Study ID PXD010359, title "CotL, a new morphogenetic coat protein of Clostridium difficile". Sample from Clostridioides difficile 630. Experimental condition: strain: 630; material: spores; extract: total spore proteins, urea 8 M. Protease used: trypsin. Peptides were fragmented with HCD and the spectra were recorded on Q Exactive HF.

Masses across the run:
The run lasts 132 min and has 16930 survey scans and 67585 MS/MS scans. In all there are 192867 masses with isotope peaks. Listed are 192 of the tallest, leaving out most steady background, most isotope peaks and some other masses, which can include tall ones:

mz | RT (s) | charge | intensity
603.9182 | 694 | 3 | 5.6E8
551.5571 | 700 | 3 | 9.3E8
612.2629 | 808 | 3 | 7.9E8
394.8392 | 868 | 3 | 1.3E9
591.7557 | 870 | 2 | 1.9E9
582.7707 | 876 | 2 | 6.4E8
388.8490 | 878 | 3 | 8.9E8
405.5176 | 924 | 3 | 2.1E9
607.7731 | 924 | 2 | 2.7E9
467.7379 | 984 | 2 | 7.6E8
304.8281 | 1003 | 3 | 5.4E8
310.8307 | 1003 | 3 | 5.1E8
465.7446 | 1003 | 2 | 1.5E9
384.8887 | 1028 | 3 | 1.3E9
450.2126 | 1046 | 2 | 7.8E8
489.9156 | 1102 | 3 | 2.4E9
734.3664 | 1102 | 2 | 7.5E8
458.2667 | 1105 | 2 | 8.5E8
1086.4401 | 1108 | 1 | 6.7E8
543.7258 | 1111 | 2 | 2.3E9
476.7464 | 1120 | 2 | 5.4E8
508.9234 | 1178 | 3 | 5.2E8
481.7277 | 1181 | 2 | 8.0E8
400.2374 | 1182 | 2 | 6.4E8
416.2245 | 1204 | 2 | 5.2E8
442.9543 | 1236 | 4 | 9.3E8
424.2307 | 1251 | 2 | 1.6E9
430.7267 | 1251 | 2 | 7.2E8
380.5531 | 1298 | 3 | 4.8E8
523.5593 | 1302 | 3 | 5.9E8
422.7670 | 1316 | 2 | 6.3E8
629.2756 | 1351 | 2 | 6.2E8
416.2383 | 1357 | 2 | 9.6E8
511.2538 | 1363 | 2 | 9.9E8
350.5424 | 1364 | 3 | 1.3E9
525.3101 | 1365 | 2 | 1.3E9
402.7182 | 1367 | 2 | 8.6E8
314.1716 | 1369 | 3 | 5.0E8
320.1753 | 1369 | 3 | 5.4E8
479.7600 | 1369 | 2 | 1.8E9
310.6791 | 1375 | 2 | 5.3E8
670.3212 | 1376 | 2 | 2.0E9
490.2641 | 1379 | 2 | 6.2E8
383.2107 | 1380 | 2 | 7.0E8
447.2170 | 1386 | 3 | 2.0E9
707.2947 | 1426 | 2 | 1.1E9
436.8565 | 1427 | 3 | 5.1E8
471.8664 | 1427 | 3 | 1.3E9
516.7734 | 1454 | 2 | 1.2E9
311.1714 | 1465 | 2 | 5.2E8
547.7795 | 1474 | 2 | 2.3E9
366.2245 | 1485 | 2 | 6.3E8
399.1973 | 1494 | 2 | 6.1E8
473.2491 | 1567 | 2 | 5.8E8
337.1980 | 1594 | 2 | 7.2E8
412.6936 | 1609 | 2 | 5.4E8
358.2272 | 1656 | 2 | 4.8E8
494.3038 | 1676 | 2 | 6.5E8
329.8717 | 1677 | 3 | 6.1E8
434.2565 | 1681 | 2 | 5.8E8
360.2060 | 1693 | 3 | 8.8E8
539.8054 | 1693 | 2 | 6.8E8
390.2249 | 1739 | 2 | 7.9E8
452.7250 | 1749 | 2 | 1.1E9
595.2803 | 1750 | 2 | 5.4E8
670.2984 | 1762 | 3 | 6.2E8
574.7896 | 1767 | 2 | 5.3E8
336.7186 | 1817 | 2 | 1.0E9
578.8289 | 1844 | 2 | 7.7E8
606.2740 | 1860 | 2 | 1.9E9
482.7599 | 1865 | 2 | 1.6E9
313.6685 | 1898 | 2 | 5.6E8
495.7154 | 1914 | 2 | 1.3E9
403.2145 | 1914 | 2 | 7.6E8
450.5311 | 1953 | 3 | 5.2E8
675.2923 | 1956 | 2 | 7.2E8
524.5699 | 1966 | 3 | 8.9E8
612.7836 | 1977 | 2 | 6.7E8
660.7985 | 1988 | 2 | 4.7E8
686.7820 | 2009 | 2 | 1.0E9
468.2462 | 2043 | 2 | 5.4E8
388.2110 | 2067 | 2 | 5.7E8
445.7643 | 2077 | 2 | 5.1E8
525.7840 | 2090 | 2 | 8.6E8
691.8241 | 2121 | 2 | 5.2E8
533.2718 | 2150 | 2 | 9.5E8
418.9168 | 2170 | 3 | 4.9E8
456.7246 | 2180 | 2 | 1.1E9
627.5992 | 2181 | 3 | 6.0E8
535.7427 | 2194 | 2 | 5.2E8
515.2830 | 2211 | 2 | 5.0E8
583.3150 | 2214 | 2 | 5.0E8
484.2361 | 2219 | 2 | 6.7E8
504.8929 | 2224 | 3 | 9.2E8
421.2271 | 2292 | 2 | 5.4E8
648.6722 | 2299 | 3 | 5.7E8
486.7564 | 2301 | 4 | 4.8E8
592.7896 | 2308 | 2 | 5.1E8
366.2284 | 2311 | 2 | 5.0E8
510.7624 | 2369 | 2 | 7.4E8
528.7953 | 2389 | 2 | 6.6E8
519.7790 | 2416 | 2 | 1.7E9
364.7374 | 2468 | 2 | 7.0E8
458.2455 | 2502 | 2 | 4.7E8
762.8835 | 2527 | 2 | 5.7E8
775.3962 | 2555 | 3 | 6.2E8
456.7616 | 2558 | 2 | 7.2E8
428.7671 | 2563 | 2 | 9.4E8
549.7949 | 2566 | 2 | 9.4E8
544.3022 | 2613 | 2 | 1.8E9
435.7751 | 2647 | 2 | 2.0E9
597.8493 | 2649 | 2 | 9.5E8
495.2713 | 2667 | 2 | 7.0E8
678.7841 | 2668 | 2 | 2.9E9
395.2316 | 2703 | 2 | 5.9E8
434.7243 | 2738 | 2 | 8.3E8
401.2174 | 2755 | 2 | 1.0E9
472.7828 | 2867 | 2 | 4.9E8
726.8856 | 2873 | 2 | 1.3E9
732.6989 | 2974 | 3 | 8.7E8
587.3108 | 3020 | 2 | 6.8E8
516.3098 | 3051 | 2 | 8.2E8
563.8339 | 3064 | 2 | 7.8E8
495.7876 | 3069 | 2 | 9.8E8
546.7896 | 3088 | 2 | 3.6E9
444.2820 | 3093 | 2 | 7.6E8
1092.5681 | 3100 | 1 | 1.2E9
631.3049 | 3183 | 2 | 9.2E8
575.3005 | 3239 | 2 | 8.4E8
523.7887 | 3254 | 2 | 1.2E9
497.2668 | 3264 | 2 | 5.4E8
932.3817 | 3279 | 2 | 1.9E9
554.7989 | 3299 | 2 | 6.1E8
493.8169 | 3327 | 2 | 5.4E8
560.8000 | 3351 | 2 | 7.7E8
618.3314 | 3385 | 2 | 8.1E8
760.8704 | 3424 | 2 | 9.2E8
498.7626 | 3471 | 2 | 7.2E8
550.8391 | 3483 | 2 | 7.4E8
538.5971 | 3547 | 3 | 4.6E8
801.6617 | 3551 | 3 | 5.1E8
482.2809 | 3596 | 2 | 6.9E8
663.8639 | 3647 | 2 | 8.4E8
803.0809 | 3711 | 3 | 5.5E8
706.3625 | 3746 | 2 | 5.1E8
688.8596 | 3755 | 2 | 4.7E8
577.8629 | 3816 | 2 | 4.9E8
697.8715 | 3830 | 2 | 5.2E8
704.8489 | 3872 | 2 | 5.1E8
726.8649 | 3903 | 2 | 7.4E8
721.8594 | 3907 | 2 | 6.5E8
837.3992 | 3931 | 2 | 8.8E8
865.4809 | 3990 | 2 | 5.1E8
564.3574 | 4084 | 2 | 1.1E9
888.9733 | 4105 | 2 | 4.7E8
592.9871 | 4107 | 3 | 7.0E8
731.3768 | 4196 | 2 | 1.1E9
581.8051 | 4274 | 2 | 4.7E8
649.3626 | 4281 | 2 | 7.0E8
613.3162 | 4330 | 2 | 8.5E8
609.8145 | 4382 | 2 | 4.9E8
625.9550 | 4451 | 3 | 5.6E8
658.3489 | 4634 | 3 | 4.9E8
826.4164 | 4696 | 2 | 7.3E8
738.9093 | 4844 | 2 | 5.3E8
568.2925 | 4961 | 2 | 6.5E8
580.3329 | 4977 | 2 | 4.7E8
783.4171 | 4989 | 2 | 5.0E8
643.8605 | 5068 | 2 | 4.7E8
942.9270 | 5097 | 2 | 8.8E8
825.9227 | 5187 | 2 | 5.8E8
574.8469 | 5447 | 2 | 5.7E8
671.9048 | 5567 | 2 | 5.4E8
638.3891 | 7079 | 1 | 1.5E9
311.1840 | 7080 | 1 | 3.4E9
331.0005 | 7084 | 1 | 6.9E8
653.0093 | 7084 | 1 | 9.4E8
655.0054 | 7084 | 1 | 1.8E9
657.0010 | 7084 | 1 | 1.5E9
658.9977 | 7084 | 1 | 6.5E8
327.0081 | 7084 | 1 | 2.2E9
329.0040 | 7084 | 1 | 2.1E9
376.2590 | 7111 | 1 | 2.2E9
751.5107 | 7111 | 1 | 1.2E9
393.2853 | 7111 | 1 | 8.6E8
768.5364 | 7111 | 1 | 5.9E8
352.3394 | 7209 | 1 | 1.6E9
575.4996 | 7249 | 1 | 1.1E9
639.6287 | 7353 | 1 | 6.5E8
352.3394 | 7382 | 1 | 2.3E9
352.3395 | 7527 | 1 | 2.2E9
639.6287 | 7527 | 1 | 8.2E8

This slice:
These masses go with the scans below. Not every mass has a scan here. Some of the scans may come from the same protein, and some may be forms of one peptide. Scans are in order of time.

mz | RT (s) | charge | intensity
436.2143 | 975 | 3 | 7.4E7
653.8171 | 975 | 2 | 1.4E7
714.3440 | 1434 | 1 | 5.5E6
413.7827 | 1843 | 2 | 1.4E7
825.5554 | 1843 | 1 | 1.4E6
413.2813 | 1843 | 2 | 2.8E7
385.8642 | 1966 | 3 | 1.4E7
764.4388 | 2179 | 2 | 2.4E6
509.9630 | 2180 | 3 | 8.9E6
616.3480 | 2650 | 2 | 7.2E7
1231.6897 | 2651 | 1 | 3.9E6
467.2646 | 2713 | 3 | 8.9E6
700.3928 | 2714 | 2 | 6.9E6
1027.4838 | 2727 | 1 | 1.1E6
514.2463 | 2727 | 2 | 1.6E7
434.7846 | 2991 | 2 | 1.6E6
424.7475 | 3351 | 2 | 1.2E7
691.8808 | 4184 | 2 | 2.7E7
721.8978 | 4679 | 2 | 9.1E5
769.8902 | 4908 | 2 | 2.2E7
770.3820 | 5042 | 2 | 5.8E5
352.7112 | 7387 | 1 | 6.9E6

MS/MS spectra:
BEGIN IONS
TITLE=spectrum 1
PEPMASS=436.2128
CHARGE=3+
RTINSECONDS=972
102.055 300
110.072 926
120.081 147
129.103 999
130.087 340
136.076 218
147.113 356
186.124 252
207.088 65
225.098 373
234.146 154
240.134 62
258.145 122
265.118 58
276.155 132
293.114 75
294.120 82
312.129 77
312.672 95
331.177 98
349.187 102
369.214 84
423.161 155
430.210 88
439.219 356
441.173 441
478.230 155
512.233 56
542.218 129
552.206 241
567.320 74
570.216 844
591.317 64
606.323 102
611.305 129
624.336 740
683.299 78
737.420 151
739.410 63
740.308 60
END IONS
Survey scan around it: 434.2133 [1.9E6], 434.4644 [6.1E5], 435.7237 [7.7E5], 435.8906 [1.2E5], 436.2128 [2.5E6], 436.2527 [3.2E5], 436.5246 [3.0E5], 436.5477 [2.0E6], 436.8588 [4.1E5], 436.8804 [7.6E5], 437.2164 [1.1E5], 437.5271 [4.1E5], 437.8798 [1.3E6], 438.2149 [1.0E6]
Ranking:
1. HSSEEIGKYEK (very high)
Assigned peaks: 129.103 -> y1-H2O, 110.072 -> imm. H, 570.216 -> b5, 624.336 -> y5, 441.173 -> b4, 225.098 -> b2, 147.113 -> y1, 439.219 -> y3, 130.087 -> y1-NH3, 102.055 -> imm. E, 186.124 -> internal GK, 552.206 -> b5-H2O, 136.076 -> imm. Y, 478.230 -> internal GKYE, 423.161 -> b4-H2O, 737.420 -> y6, 276.155 -> y2, 542.218 -> a5, 258.145 -> y2-H2O, 349.187 -> internal GKY, 606.323 -> y5-H2O, 312.672 -> y5(2+), 430.210 -> p-H2O(3+), 369.214 -> y6(2+), 294.120 -> b3-H2O, 683.299 -> b6, 312.129 -> b3, 293.114 -> internal YE, 567.320 -> y4, 207.088 -> b2-H2O, 265.118 -> internal YE-CO

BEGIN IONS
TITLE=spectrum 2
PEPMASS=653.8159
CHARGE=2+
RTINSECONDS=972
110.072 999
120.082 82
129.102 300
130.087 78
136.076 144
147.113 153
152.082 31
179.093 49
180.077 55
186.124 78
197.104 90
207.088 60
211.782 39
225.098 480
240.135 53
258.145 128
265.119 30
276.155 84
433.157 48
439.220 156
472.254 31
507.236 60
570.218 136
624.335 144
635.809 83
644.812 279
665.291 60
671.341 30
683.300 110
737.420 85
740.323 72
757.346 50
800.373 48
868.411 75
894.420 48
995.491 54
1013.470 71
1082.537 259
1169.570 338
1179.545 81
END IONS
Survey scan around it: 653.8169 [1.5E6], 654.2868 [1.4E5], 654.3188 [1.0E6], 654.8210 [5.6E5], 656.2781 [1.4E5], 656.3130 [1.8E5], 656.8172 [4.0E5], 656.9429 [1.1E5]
Same neutral mass as scan 1, at another charge and at about the same time. Shared peaks include scan 1's b2, b5, b6, y1, y2, y3, y5 and y6.
Ranking:
1. HSSEEIGKYEK (very high)
Assigned peaks: 110.072 -> imm. H, 225.098 -> b2, 1169.570 -> y10, 129.102 -> y1-H2O, 644.812 -> p-H2O(2+), 1082.537 -> y9, 439.220 -> y3, 147.113 -> y1, 136.076 -> imm. Y, 624.335 -> y5, 570.218 -> b5, 258.145 -> y2-H2O, 683.300 -> b6, 197.104 -> a2, 737.420 -> y6, 276.155 -> y2, 186.124 -> internal GK, 130.087 -> y1-NH3, 868.411 -> b8, 740.323 -> b7, 1013.470 -> b9-H2O, 665.291 -> b6-H2O, 207.088 -> b2-H2O, 507.236 -> b9-H2O(2+), 433.157 -> internal SSEE

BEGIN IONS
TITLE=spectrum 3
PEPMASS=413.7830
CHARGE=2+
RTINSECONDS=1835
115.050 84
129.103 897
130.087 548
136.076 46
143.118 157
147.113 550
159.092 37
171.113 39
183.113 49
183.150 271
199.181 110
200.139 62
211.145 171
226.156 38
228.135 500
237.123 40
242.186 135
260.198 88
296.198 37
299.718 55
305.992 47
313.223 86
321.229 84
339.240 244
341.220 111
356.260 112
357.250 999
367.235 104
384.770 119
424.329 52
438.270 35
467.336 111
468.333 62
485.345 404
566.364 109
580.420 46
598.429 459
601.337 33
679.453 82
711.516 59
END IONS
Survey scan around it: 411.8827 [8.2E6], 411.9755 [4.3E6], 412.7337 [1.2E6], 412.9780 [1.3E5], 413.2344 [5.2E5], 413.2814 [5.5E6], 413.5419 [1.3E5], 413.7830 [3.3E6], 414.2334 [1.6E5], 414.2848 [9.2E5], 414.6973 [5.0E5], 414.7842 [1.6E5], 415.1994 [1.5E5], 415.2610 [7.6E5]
Ranking:
1. GGLLKPIK isolated at M+1 (very high)
Assigned peaks: 357.250 -> y3, 129.103 -> y1-H2O, 147.113 -> y1, 130.087 -> y1-NH3, 228.135 -> b3, 598.429 -> y5, 485.345 -> y4, 183.150 -> internal PI-CO, 339.240 -> y3-H2O, 211.145 -> internal PI, 143.118 -> internal GL-CO, 242.186 -> y2-H2O, 384.770 -> y7(2+), 356.260 -> y6(2+), 341.220 -> b4, 467.336 -> y4-H2O, 566.364 -> b6, 260.198 -> y2, 313.223 -> a4, 115.050 -> b2, 679.453 -> b7, 200.139 -> a3, 711.516 -> y6, 299.718 -> y5(2+), 171.113 -> internal GL, 226.156 -> b5-H2O(2+)

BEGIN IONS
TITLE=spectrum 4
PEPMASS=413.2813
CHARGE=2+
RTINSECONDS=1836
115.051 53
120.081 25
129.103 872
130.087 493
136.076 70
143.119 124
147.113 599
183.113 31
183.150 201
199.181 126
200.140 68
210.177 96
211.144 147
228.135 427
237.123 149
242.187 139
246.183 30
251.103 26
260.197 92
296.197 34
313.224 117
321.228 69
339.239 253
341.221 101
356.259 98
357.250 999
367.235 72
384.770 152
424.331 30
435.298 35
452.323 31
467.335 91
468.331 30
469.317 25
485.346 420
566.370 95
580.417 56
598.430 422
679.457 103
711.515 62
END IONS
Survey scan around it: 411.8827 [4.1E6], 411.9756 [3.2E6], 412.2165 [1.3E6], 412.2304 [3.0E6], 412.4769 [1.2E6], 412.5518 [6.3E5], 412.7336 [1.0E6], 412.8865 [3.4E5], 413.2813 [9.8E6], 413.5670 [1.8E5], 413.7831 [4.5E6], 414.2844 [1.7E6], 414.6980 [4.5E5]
Ranking:
1. GGLLKPIK (very high)
Assigned peaks: 357.250 -> y3, 129.103 -> y1-H2O, 147.113 -> y1, 130.087 -> y1-NH3, 228.135 -> b3, 598.430 -> y5, 485.346 -> y4, 339.239 -> y3-H2O, 183.150 -> internal PI-CO, 384.770 -> y7(2+), 211.144 -> internal PI, 242.187 -> y2-H2O, 313.224 -> a4, 679.457 -> b7, 341.221 -> b4, 356.259 -> y6(2+), 566.370 -> b6, 260.197 -> y2, 467.335 -> y4-H2O, 200.140 -> a3, 711.515 -> y6, 115.051 -> b2, 452.323 -> internal LLKP, 469.317 -> b5

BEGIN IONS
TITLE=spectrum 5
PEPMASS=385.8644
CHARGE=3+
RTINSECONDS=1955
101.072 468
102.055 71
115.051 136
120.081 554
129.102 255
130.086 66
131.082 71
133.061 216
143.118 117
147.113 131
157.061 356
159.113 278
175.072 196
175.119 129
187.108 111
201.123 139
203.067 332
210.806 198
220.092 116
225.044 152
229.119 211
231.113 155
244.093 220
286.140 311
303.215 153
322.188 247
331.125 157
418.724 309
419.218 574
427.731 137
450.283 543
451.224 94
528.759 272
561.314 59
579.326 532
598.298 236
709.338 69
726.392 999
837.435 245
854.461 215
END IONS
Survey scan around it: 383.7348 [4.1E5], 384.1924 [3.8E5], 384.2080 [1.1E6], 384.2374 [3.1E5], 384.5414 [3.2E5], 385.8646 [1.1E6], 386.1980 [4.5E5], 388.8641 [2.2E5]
Ranking:
1. VSDQFEFRK (very high)
Assigned peaks: 726.392 -> y5, 419.218 -> y6-NH3(2+), 120.081 -> imm. F, 450.283 -> y3, 579.326 -> y4, 101.072 -> imm. Q, 203.067 -> internal SD, 418.724 -> y6-H2O(2+), 159.113 -> a2, 528.759 -> y8(2+), 129.102 -> y1-H2O, 244.093 -> internal DQ, 854.461 -> y6, 175.072 -> internal SD-CO, 331.125 -> internal SDQ, 303.215 -> y2, 427.731 -> y6(2+), 147.113 -> y1, 187.108 -> b2, 102.055 -> imm. E, 130.086 -> y1-NH3, 561.314 -> y4-H2O

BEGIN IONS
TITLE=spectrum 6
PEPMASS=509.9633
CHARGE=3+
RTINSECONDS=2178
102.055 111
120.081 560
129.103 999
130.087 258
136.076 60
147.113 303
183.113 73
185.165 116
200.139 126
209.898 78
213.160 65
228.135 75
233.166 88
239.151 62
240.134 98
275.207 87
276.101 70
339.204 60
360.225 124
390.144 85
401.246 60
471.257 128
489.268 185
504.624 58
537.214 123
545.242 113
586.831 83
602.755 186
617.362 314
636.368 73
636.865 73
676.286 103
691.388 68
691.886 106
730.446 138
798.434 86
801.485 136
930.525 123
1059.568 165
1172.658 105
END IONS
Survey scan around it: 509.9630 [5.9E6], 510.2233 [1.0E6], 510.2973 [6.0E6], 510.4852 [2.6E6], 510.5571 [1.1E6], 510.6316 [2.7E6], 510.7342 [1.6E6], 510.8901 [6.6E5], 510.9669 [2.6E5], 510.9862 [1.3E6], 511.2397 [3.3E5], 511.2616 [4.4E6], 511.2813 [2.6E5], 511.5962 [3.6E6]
Ranking:
1. KQVIEEALKEGGVK (very high)
Assigned peaks: 129.103 -> y1-H2O, 617.362 -> y6, 147.113 -> y1, 130.087 -> y1-NH3, 489.268 -> y5, 1059.568 -> y10, 730.446 -> y7, 801.485 -> y8, 471.257 -> y5-H2O, 200.139 -> internal QV-CO, 360.225 -> y4, 930.525 -> y9, 185.165 -> internal VI-CO, 102.055 -> imm. E, 691.886 -> y13-NH3(2+), 1172.658 -> y11, 240.134 -> b2-NH3, 798.434 -> b7, 586.831 -> y11(2+), 228.135 -> internal QV, 636.865 -> y12(2+)+i, 636.368 -> y12(2+), 691.388 -> b13(2+), 213.160 -> internal VI, 239.151 -> b2-H2O, 339.204 -> b3-NH3, 401.246 -> y8(2+)

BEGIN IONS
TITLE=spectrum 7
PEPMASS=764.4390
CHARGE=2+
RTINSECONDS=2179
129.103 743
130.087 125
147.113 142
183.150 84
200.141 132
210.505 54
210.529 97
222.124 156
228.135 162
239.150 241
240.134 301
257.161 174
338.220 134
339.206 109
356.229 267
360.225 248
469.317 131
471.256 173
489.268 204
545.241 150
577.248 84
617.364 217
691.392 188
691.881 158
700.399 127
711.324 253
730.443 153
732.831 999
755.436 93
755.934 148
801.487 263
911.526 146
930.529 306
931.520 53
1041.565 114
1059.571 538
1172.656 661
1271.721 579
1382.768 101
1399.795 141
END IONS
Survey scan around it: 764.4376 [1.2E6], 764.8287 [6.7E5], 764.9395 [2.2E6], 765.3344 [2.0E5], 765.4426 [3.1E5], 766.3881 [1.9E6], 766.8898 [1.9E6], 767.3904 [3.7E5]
The same neutral mass as scan 6, in a different charge state and at about the same time. The peaks in common include that scan's y4, y5, y6, y7, y8, y9, y10 and y11.
Ranking:
1. KQVIEEALKEGGVK (very high)
Assigned peaks: 129.103 -> y1-H2O, 1172.656 -> y11, 1271.721 -> y12, 1059.571 -> y10, 930.529 -> y9, 240.134 -> b2-NH3, 356.229 -> b3, 801.487 -> y8, 360.225 -> y4, 239.150 -> b2-H2O, 617.364 -> y6, 489.268 -> y5, 691.392 -> b13(2+), 257.161 -> b2, 471.256 -> y5-H2O, 228.135 -> internal QV, 691.881 -> y13-NH3(2+), 730.443 -> y7, 755.934 -> p-NH3(2+), 911.526 -> b8, 147.113 -> y1, 1399.795 -> y13, 338.220 -> b3-H2O, 200.141 -> internal QV-CO, 469.317 -> b4, 700.399 -> y13(2+), 130.087 -> y1-NH3, 1041.565 -> y10-H2O, 339.206 -> b3-NH3, 1382.768 -> y13-NH3, 755.436 -> p-H2O(2+)

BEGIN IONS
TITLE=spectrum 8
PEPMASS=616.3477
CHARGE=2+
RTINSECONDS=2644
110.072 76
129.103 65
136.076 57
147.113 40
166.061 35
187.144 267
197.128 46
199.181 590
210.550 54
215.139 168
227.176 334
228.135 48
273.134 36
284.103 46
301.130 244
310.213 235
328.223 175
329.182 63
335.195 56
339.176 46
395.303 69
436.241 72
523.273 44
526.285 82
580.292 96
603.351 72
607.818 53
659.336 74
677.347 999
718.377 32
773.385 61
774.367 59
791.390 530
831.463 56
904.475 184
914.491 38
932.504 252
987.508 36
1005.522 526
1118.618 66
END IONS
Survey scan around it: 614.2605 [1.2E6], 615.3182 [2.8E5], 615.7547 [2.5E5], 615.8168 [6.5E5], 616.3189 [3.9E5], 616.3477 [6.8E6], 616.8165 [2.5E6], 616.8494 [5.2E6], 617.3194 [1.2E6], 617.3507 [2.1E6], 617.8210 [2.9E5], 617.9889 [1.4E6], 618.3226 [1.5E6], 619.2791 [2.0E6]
Ranking:
1. ILTINPGSTSTK (very high)
Assigned peaks: 677.347 -> y7, 199.181 -> a2, 791.390 -> y8, 1005.522 -> y10, 227.176 -> b2, 187.144 -> internal LT-CO, 310.213 -> b3-H2O, 904.475 -> y9, 328.223 -> b3, 215.139 -> internal LT, 580.292 -> y6, 659.336 -> y7-H2O, 436.241 -> y4, 129.103 -> y1-H2O, 329.182 -> internal TIN, 773.385 -> y8-H2O, 774.367 -> y8-NH3, 335.195 -> y3, 228.135 -> internal IN, 197.128 -> internal LT-H2O, 339.176 -> y7(2+), 523.273 -> y5, 147.113 -> y1, 987.508 -> y10-H2O

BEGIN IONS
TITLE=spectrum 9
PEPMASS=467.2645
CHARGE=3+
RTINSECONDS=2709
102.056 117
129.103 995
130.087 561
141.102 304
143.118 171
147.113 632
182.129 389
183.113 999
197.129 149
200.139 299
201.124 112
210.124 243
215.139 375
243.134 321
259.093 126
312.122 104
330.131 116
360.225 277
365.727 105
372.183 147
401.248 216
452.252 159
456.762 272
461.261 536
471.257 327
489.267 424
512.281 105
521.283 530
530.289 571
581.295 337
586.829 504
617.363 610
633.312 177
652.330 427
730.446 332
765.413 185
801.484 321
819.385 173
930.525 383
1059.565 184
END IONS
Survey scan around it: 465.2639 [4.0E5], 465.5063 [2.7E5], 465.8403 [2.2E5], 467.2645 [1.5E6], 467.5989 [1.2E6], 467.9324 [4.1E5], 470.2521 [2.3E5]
Relative to scan 7, this peptide measures about 128.09 Da lighter. Recurring here: scan 7's y1, y4, y5, y6, y7, y8, y9 and y10.
Ranking:
1. QVIEEALKEGGVK (very high)
Assigned peaks: 129.103 -> y1-H2O, 147.113 -> y1, 617.363 -> y6, 530.289 -> y10(2+), 130.087 -> y1-NH3, 461.261 -> p-H2O(3+), 521.283 -> y10-H2O(2+), 586.829 -> y11(2+), 652.330 -> b6-H2O, 489.267 -> y5, 930.525 -> y9, 215.139 -> internal IE-CO, 581.295 -> b5-H2O, 730.446 -> y7, 471.257 -> y5-H2O, 243.134 -> internal IE, 801.484 -> y8, 200.139 -> a2, 360.225 -> y4, 456.762 -> y9-H2O(2+), 210.124 -> b2-H2O, 401.248 -> y8(2+), 765.413 -> b7-H2O, 1059.565 -> y10, 452.252 -> b4-H2O, 259.093 -> internal EE, 102.056 -> imm. E, 330.131 -> internal EEA, 365.727 -> y7(2+), 312.122 -> internal EEA-H2O

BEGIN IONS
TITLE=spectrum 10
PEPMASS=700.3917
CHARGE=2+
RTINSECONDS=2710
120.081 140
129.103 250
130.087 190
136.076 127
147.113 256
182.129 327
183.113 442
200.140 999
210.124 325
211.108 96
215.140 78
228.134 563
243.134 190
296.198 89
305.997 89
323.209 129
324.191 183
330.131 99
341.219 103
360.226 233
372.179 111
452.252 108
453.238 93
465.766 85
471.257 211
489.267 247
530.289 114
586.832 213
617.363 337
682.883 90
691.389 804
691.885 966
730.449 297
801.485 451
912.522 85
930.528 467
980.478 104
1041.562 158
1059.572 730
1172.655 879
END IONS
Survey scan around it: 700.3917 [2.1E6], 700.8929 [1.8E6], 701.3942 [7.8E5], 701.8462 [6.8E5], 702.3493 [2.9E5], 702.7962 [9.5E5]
The same neutral mass as scan 9, in a different charge state and at about the same time. Shared peaks include scan 9's y5, y6, y7, y8, y9, y10, y10(2+) and y11(2+).
Ranking:
1. QVIEEALKEGGVK (very high)
Assigned peaks: 200.140 -> a2, 691.885 -> p-NH3(2+), 1172.655 -> y11, 691.389 -> p-H2O(2+), 1059.572 -> y10, 228.134 -> b2, 930.528 -> y9, 801.485 -> y8, 617.363 -> y6, 210.124 -> b2-H2O, 730.449 -> y7, 147.113 -> y1, 129.103 -> y1-H2O, 489.267 -> y5, 360.226 -> y4, 586.832 -> y11(2+), 471.257 -> y5-H2O, 243.134 -> internal IE, 130.087 -> y1-NH3, 324.191 -> b3-NH3, 1041.562 -> y10-H2O, 323.209 -> b3-H2O, 530.289 -> y10(2+), 372.179 -> internal IEE, 452.252 -> b4-H2O, 341.219 -> b3, 330.131 -> internal EEA, 211.108 -> b2-NH3, 453.238 -> b4-NH3, 912.522 -> y9-H2O, 465.766 -> y9(2+), 215.140 -> internal IE-CO

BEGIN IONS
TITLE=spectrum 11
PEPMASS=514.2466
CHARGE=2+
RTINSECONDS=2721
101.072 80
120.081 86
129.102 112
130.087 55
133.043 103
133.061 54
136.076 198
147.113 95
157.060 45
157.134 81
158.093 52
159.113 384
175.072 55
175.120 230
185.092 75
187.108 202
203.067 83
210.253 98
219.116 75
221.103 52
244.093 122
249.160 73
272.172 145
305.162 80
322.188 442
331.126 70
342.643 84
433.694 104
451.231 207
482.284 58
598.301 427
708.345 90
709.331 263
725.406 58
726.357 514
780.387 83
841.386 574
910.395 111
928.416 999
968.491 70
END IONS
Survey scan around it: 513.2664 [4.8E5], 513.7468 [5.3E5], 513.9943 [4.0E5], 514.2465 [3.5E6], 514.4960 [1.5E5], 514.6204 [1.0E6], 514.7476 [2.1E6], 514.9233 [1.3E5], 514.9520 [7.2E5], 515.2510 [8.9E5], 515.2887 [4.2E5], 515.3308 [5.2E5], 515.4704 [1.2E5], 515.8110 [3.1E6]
Relative to scan 5, this peptide measures about 128.09 Da lighter. The peaks in common include that scan's b2. Shifted by that mass: scan 5's y2 to 175.120 (y1 here), y3 to 322.188 (y2 here), y4 to 451.231 (y3 here), y5 to 598.301 (y4 here), y6 to 726.357 (y5 here).
Ranking:
1. VSDQFEFR (very high)
Assigned peaks: 928.416 -> y7, 841.386 -> y6, 726.357 -> y5, 322.188 -> y2, 598.301 -> y4, 159.113 -> a2, 709.331 -> y5-NH3, 175.120 -> y1, 451.231 -> y3, 187.108 -> b2, 244.093 -> internal DQ, 708.345 -> y5-H2O, 120.081 -> imm. F, 203.067 -> internal SD, 305.162 -> y2-NH3, 101.072 -> imm. Q, 331.126 -> internal SDQ, 175.072 -> internal SD-CO, 158.093 -> y1-NH3

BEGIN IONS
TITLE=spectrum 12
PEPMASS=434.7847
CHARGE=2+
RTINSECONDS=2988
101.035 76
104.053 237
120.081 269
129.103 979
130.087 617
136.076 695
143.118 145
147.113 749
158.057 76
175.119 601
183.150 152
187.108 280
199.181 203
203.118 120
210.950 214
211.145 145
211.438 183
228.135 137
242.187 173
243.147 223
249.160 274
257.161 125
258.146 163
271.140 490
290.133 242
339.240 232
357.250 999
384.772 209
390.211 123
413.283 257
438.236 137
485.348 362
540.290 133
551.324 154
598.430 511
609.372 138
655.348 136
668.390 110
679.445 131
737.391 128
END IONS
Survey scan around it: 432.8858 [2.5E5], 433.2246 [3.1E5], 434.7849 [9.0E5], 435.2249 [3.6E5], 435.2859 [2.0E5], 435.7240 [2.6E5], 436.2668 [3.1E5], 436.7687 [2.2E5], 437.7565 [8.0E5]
Relative to scan 4, this peptide measures about 43.01 Da heavier. Shared peaks include that scan's y1, y3, y4, y5 and y7(2+). Moved by the same mass: scan 4's b2 to 158.057, b3 to 271.140, b6 to 609.372.
Ranking:
1. [+43.0058]-GGLLKPIK (high)
Assigned peaks: 357.250 -> y3, 129.103 -> y1-H2O, 147.113 -> y1, 130.087 -> y1-NH3, 598.430 -> y5, 271.140 -> b3, 485.348 -> y4, 339.240 -> y3-H2O, 243.147 -> a3, 384.772 -> y7(2+), 242.187 -> y2-H2O, 609.372 -> b6, 158.057 -> b2, 101.035 -> b1

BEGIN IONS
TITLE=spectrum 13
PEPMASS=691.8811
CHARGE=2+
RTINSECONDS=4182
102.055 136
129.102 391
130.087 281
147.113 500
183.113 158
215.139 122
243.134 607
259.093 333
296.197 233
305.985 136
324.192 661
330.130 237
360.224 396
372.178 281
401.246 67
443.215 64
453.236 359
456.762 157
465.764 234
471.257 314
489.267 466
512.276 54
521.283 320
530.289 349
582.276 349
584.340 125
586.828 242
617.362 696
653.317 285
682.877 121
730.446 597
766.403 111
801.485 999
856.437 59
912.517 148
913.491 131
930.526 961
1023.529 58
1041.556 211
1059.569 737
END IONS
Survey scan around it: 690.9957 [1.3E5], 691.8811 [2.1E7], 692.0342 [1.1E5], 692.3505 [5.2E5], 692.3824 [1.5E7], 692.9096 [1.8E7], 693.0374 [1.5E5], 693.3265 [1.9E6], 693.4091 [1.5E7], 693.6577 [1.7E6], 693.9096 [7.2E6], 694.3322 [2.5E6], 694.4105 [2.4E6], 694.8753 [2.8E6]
Against scan 10, the neutral mass is about 17.02 Da lighter. Shared peaks include that scan's y6, y7, y8, y9, y9(2+), y10, y10(2+) and y11(2+). Moved by the same mass: that scan's b3 to 324.192.
Ranking:
1. [-17.0265]-QVIEEALKEGGVK (very high)
Assigned peaks: 801.485 -> y8, 930.526 -> y9, 1059.569 -> y10, 617.362 -> y6, 324.192 -> b3, 243.134 -> internal IE, 730.446 -> y7, 147.113 -> y1, 489.267 -> y5, 360.224 -> y4, 129.102 -> y1-H2O, 453.236 -> b4, 530.289 -> y10(2+), 582.276 -> b5, 259.093 -> internal EE, 521.283 -> y10-H2O(2+), 471.257 -> y5-H2O, 653.317 -> b6, 130.087 -> y1-NH3, 372.178 -> internal IEE, 586.828 -> y11(2+), 330.130 -> internal EEA, 465.764 -> y9(2+), 296.197 -> a3, 1041.556 -> y10-H2O, 183.113 -> a2, 456.762 -> y9-H2O(2+), 912.517 -> y9-H2O, 102.055 -> imm. E, 913.491 -> y9-NH3, 215.139 -> internal IE-CO, 682.877 -> p-H2O(2+), 766.403 -> b7, 401.246 -> y8(2+), 443.215 -> internal IEEA, 1023.529 -> b9, 512.276 -> b9(2+)

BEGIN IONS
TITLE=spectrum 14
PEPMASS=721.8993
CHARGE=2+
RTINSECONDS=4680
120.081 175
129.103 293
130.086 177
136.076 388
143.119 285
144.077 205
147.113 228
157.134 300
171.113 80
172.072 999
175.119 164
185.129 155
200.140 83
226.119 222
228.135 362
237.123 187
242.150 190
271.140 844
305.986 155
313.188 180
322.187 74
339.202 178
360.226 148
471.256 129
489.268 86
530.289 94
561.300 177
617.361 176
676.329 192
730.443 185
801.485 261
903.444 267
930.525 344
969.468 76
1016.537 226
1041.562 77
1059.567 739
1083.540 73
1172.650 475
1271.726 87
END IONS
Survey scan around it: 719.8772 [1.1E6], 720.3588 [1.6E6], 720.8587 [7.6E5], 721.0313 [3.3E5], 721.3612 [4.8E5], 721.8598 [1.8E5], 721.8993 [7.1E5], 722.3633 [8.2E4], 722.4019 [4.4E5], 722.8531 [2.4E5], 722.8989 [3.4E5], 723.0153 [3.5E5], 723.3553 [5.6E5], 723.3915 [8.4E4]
Relative to scan 9, the neutral mass is about 43.01 Da heavier. The peaks in common include that scan's y4, y5, y6, y7, y8, y9, y10 and y10(2+).
Ranking:
1. [+43.0058]-QVIEEALKEGGVK (high)
Assigned peaks: 172.072 -> b1, 271.140 -> b2, 1059.567 -> y10, 1172.650 -> y11, 930.525 -> y9, 157.134 -> internal AL-CO, 129.103 -> y1-H2O, 801.485 -> y8, 147.113 -> y1, 144.077 -> a1, 730.443 -> y7, 130.086 -> y1-NH3, 617.361 -> y6, 185.129 -> internal AL, 360.226 -> y4, 471.256 -> y5-H2O, 530.289 -> y10(2+), 1271.726 -> y12, 489.268 -> y5, 1041.562 -> y10-H2O

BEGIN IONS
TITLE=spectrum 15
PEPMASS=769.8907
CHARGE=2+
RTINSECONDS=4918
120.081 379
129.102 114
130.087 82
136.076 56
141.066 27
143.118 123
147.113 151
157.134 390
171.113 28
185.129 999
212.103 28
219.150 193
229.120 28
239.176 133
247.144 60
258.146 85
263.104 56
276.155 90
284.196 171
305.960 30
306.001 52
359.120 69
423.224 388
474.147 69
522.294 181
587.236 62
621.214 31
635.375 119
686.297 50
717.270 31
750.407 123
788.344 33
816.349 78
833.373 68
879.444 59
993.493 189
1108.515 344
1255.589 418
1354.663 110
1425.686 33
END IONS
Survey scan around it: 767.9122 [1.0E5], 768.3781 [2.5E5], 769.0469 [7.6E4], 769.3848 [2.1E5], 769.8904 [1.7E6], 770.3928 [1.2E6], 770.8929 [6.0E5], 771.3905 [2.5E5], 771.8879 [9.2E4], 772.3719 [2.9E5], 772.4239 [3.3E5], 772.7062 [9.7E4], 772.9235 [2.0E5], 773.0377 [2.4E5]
Ranking:
1. IAVFDNEDLVFEK (very high)
Assigned peaks: 185.129 -> b2, 1255.589 -> y10, 157.134 -> a2, 423.224 -> y3, 120.081 -> imm. F, 1108.515 -> y9, 219.150 -> internal VF-CO, 993.493 -> y8, 522.294 -> y4, 284.196 -> b3, 147.113 -> y1, 750.407 -> y6, 143.118 -> internal AV-CO, 635.375 -> y5, 129.102 -> y1-H2O, 1354.663 -> y11, 276.155 -> y2, 258.146 -> y2-H2O, 130.087 -> y1-NH3, 359.120 -> internal DNE, 474.147 -> internal DNED, 247.144 -> internal VF, 879.444 -> y7, 263.104 -> internal FD, 1425.686 -> y12, 229.120 -> internal DL, 171.113 -> internal AV

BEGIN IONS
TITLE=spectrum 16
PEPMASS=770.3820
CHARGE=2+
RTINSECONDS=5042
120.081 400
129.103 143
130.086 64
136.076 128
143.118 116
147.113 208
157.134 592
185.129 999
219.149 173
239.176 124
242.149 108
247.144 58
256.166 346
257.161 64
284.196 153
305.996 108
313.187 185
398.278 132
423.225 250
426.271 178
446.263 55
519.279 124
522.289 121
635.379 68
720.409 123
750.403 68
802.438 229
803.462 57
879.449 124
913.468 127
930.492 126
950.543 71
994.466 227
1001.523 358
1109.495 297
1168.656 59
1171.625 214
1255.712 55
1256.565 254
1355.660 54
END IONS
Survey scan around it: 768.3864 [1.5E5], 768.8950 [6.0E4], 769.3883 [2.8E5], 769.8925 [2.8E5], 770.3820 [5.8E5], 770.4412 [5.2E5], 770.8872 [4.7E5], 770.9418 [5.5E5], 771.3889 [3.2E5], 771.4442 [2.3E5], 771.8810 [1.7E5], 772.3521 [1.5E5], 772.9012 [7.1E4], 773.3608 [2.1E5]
Against scan 15, the neutral mass is about 0.98 Da heavier. Recurring here: scan 15's b2, b3, y1, y3, y4, y5, y6 and y7. Moved by the same mass: that scan's y8 to 994.466, y9 to 1109.495, y10 to 1256.565, y11 to 1355.660.
Ranking:
1. IAVFDN[+0.9840]EDLVFEK (very high)
Assigned peaks: 185.129 -> b2, 157.134 -> a2, 120.081 -> imm. F, 1109.495 -> y9, 1256.565 -> y10, 423.225 -> y3, 994.466 -> y8, 147.113 -> y1, 219.149 -> internal VF-CO, 284.196 -> b3, 129.103 -> y1-H2O, 879.449 -> y7, 522.289 -> y4, 750.403 -> y6, 635.379 -> y5, 130.086 -> y1-NH3, 247.144 -> internal VF, 1355.660 -> y11

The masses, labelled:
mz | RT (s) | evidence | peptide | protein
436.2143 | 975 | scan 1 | HSSEEIGKYEK | buk
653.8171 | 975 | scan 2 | HSSEEIGKYEK | buk
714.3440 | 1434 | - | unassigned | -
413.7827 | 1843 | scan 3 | GGLLKPIK isolated at M+1 | buk
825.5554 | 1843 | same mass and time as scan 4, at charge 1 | GGLLKPIK | buk
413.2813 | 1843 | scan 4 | GGLLKPIK | buk
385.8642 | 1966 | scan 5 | VSDQFEFRK | buk
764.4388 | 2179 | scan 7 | KQVIEEALKEGGVK | buk
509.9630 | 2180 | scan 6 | KQVIEEALKEGGVK | buk
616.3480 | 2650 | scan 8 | ILTINPGSTSTK | buk
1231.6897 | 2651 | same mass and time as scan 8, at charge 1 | ILTINPGSTSTK | buk
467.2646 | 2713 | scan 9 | QVIEEALKEGGVK | buk
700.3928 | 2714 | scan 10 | QVIEEALKEGGVK | buk
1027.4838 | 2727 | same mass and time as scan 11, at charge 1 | VSDQFEFR | buk
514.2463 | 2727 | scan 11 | VSDQFEFR | buk
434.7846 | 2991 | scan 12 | [+43.0058]-GGLLKPIK | buk
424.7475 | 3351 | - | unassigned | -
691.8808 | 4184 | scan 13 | [-17.0265]-QVIEEALKEGGVK | buk
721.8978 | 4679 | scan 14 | [+43.0058]-QVIEEALKEGGVK | buk
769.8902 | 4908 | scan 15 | IAVFDNEDLVFEK | buk
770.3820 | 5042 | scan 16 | IAVFDN[+0.9840]EDLVFEK | buk
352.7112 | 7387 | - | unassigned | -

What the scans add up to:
- Scans 1, 2, 3, 4, 5, 6, 7, 8, 9, 10, 11, 12, 13, 14, 15 and 16: 8 peptides of Probable butyrate kinase (buk, Q18CK3). These scans cover residues 7-31, 35-67 and 78-85 of its 359 residues.